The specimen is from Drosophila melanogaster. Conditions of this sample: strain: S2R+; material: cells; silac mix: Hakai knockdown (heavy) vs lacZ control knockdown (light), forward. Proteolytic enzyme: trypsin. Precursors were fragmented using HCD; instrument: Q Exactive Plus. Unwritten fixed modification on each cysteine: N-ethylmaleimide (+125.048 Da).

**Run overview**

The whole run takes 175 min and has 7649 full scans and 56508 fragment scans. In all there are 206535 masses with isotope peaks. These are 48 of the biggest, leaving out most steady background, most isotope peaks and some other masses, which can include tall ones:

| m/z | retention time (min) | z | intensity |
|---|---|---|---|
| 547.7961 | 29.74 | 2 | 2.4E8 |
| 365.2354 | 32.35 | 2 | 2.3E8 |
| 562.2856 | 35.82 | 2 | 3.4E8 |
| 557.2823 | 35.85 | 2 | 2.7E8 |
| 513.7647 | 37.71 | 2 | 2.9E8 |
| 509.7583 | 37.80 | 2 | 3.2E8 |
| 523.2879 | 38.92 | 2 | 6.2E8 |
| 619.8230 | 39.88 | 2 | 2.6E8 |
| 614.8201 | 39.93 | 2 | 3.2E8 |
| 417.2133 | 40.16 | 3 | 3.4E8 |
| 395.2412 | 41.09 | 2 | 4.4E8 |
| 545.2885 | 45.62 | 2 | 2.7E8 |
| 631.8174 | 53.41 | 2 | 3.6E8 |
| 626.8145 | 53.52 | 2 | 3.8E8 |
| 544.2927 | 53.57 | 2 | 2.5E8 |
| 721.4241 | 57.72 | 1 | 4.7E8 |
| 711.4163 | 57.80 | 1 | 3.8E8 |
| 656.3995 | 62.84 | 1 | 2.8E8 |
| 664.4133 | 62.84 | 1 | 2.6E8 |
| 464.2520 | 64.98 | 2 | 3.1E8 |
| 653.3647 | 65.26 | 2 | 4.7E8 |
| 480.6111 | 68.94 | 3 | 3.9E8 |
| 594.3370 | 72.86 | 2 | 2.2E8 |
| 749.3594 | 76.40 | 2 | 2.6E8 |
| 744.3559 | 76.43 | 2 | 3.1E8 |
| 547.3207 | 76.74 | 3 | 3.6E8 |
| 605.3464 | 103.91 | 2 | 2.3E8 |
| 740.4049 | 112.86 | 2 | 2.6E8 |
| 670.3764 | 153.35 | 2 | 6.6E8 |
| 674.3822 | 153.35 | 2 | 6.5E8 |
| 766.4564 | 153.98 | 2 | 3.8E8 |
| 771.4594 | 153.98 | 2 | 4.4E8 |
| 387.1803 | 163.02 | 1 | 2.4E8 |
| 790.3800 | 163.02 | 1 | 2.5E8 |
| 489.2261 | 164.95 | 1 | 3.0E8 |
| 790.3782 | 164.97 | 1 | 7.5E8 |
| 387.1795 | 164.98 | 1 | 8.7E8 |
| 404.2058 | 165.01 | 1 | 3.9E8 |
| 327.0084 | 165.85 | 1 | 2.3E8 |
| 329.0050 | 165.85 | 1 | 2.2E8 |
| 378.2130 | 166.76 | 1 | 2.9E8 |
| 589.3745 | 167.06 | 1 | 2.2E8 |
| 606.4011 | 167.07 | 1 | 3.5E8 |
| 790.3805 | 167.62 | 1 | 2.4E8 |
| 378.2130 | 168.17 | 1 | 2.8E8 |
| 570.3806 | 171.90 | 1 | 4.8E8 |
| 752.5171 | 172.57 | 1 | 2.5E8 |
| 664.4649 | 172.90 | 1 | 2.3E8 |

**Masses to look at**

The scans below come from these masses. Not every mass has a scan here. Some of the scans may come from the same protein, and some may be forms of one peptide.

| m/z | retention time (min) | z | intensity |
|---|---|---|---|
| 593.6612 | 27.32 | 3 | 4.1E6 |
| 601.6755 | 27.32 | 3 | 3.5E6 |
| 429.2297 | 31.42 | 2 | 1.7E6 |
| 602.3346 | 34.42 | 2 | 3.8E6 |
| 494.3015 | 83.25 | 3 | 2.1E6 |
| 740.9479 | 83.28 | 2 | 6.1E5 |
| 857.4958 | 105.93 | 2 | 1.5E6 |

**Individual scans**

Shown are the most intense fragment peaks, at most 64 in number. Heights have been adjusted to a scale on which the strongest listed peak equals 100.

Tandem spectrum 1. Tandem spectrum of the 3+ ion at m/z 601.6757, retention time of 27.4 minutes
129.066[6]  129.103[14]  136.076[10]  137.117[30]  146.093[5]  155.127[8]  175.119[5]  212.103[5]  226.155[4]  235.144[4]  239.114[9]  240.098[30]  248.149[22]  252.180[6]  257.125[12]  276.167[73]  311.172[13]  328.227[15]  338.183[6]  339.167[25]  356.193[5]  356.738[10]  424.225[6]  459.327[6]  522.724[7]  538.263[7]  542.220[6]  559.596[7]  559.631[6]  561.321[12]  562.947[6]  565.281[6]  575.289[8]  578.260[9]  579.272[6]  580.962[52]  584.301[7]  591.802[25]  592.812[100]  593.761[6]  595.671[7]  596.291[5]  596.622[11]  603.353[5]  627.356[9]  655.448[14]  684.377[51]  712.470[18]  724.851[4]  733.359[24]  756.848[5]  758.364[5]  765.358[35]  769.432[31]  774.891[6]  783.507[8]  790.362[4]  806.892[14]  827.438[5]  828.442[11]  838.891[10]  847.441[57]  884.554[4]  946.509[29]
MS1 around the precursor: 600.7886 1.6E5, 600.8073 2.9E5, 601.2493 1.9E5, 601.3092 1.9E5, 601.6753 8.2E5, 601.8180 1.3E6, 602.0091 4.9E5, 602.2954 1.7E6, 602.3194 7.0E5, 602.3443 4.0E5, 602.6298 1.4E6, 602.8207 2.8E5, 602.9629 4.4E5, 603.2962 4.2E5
Fragment ions: y1 = 155.127 | y2 = 252.180 | y4 = 459.327 | y6 = 655.448 | y6²⁺ = 328.227 | y7 = 712.470 | y7²⁺ = 356.738 | y8 = 783.507 | y9 = 884.554 | y15²⁺ = 769.432 | y1-H2O = 137.117 | b2-H2O = 248.149 | p-H2O³⁺ = 595.671
Best candidate: EK[+8.0142]PVQEEATAGPVAK[+8.0142]PK[+8.0142]
Probability: 0.99
Competing matches: none
Protein: Proton-coupled zinc antiporter SLC30A9, mitochondrial (ZnT49B, A1Z935)

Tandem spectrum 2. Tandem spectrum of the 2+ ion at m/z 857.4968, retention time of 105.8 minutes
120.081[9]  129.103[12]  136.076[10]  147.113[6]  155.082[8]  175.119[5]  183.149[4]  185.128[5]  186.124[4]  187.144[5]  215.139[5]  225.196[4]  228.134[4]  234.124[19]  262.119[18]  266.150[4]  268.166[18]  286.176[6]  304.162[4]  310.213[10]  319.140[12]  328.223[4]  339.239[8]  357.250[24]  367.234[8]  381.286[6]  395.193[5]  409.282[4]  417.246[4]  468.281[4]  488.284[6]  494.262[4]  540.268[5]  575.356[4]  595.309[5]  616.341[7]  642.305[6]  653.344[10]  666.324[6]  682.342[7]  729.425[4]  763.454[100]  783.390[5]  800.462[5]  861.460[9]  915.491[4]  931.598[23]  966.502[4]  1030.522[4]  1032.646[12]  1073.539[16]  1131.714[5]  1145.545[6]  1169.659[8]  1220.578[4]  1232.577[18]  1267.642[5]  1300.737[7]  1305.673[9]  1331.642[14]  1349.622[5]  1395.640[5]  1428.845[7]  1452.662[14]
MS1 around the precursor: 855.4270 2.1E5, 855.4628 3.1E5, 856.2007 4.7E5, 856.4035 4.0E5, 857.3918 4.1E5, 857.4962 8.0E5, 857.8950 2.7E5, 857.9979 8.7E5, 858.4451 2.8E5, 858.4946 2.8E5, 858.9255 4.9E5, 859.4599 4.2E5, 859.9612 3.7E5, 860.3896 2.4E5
Fragment ions: y1 = 147.113 | y3 = 357.250 | y9 = 931.598 | y10 = 1032.646 | y11 = 1131.714 | y14 = 1428.845 | y15²⁺ = 763.454 | b7 = 682.342 | b8 = 783.390 | y1-H2O = 129.103 | y3-H2O = 339.239 | b11-H2O = 1030.522 | internal PPA = 266.150 | internal APV = 268.166 | internal PVI = 310.213 | internal PPAE = 395.193 | internal PPAEV = 494.262 | internal PPAPVI = 575.356 | internal PPAEVT = 595.309
Best candidate: TSPPAEVTPPAPVIPLK
Probability: 0.90
Competing matches: none
Protein: Proton-coupled zinc antiporter SLC30A9, mitochondrial (ZnT49B, A1Z935)
Likely interfering peptide: NFGYSDDDAIQALER [z=2] - y1 = 175.119 | b2 = 262.119 | y2 = 304.162 | b3 = 319.140 | y3 = 417.246 | y4 = 488.284 | y5 = 616.341 | y6 = 729.425 | y7 = 800.462 | y8 = 915.491 | y10 = 1145.545 | y11 = 1232.577 | y12 = 1395.640 | y13 = 1452.662

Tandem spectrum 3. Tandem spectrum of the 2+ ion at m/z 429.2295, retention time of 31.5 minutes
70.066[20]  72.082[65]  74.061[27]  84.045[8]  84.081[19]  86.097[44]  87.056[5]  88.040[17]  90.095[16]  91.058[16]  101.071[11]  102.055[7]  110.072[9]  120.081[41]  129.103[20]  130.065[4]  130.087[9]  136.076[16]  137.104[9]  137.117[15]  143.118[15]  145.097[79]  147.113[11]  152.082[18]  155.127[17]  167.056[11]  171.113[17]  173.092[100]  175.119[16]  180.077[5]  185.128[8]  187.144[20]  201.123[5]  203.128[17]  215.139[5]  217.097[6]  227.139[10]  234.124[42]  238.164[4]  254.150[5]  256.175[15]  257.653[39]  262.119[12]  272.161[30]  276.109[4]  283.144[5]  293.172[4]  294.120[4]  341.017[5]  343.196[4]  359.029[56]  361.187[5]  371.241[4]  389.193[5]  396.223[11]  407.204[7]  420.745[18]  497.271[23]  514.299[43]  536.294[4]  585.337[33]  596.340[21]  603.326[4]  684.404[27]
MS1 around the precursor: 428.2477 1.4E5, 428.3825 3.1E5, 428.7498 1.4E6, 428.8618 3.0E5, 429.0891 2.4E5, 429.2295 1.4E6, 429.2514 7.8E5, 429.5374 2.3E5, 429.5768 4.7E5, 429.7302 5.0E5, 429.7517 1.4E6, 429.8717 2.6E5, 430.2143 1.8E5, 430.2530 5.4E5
Fragment ions: y1 = 185.128 | y3 = 396.223 | y4 = 497.271 | y5 = 596.340 | b2 = 262.119 | b3 = 361.187 | a1 = 87.056 | a2 = 234.124 | imm. P = 70.066 | imm. V = 72.082 | imm. T = 74.061 | imm. F = 120.081
Best candidate: NFVTPNR[+10.0083]
Probability: 0.40
Competing matches: none
Protein: Proton-coupled zinc antiporter SLC30A9, mitochondrial (ZnT49B, A1Z935), if the peptide is right

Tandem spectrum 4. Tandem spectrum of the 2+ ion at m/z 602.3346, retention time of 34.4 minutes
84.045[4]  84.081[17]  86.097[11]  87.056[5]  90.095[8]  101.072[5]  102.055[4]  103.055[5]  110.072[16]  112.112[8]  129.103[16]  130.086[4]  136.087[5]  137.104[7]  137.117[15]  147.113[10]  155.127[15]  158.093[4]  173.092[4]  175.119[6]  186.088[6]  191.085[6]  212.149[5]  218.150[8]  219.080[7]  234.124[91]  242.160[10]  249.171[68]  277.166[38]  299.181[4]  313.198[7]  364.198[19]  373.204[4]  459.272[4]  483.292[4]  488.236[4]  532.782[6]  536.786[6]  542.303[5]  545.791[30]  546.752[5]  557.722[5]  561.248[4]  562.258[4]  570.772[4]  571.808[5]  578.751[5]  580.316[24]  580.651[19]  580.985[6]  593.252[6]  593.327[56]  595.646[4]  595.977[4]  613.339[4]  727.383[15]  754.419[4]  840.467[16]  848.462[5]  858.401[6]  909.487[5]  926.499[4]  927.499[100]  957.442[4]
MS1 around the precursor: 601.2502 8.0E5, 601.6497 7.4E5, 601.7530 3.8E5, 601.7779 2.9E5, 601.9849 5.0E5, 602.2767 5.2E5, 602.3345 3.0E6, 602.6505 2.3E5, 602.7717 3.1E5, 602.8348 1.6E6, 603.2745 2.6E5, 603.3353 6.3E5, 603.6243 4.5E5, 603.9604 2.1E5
Fragment ions: -
Best candidate: unknown

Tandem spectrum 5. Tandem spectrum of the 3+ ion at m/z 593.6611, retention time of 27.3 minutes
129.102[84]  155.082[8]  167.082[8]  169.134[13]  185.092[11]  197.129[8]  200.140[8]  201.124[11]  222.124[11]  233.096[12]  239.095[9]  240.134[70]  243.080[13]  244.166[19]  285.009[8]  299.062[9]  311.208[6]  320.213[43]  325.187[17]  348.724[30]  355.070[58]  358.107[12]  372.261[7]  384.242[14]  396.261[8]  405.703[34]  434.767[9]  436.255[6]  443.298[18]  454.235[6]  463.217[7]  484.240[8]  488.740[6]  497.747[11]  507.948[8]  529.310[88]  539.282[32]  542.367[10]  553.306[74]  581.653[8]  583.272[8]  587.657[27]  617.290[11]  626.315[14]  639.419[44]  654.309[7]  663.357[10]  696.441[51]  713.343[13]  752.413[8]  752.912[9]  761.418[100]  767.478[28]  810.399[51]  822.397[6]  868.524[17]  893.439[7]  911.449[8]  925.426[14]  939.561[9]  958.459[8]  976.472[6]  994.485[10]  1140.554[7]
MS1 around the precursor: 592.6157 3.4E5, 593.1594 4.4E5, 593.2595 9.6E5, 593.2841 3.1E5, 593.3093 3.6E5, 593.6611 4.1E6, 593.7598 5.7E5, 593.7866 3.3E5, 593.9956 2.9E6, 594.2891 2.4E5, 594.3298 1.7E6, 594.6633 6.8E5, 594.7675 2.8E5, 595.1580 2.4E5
Fragment ions: y2 = 244.166 | y3 = 372.261 | y4 = 443.298 | y5 = 542.367 | y6 = 639.419 | y6²⁺ = 320.213 | y7 = 696.441 | y7²⁺ = 348.724 | y8 = 767.478 | y8²⁺ = 384.242 | y9 = 868.524 | y9²⁺ = 434.767 | y10 = 939.561 | y13²⁺ = 663.357 | y15²⁺ = 761.418 | y15³⁺ = 507.948 | b8 = 911.449 | b11 = 1140.554 | y1-H2O = 129.102 | y15-H2O²⁺ = 752.413 | y15-NH3²⁺ = 752.912 | b2-H2O = 240.134 | b4-H2O = 436.255 | b7-H2O = 822.397 | b8-H2O = 893.439 | b9-H2O = 994.485 | b9-H2O²⁺ = 497.747 | p-H2O³⁺ = 587.657 | internal GP = 155.082 | internal PV-CO = 169.134 | internal PV = 197.129 | internal AK = 200.140 | internal PVQ = 325.187 | internal PVAK = 396.261 | internal PVQEE = 583.272 | internal PVQEEA = 654.309
Best candidate: EKPVQEEATAGPVAKPK
Probability: 0.99
Competing matches: none
Protein: Proton-coupled zinc antiporter SLC30A9, mitochondrial (ZnT49B, A1Z935)

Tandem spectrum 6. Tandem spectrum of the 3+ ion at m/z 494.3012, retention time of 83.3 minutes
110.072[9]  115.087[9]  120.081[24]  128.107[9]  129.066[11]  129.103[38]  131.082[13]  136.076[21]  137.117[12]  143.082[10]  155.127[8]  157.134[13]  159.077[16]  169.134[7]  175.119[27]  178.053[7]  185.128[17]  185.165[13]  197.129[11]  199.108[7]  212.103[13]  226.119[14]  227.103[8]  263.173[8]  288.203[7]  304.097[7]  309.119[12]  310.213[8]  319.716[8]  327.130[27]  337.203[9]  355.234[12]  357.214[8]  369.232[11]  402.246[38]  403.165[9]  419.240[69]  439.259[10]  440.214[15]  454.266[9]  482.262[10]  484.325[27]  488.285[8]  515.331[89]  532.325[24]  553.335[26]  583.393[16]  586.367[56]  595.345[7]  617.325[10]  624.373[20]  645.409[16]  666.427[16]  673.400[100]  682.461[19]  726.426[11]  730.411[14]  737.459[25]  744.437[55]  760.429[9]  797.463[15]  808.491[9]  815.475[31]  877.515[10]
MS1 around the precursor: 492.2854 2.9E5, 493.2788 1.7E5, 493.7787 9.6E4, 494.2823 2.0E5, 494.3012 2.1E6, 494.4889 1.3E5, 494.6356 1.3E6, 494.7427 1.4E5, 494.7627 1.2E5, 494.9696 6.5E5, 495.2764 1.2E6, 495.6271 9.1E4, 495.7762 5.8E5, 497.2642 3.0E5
Fragment ions: y1 = 175.119 | y2 = 288.203 | y3 = 402.246 | y4 = 515.331 | y5 = 586.367 | y6 = 673.400 | y6²⁺ = 337.203 | y7 = 744.437 | y8 = 815.475 | b3 = 357.214 | b4 = 454.266 | b5 = 553.335 | b7 = 737.459 | b7²⁺ = 369.232 | b8 = 808.491 | y7-H2O = 726.426 | y8-H2O = 797.463 | b9-H2O = 877.515 | b9-H2O²⁺ = 439.259 | internal AA-CO = 115.087 | internal AS-CO = 131.082 | internal AA = 143.082 | internal LA-CO = 157.134 | internal AS = 159.077 | internal PV-CO = 169.134 | internal LA = 185.128 | internal PV = 197.129 | internal EP-CO = 199.108 | internal EP = 227.103 | internal PVL = 310.213 | internal VLAA = 355.234
Best candidate: VKEPVLAASAINLR
Probability: 0.99
Competing matches: none
Protein: Proton-coupled zinc antiporter SLC30A9, mitochondrial (ZnT49B, A1Z935)

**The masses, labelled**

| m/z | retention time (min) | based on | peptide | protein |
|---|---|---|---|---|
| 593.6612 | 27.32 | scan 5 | EKPVQEEATAGPVAKPK | ZnT49B |
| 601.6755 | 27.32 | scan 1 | EK[+8.0142]PVQEEATAGPVAK[+8.0142]PK[+8.0142] | ZnT49B |
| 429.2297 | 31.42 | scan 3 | NFVTPNR[+10.0083] (only a guess) | ZnT49B, if the peptide is right |
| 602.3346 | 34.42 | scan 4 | unknown | - |
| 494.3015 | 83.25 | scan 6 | VKEPVLAASAINLR | ZnT49B |
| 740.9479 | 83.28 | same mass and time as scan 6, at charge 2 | VKEPVLAASAINLR | ZnT49B |
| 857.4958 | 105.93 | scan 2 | TSPPAEVTPPAPVIPLK | ZnT49B |

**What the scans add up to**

- Scans 1, 2, 5 and 6: 3 peptides of Proton-coupled zinc antiporter SLC30A9, mitochondrial (ZnT49B, A1Z935). These scans cover residues 67-83, 124-137 and 187-203 of its 660 residues. Scan 3 may belong here too.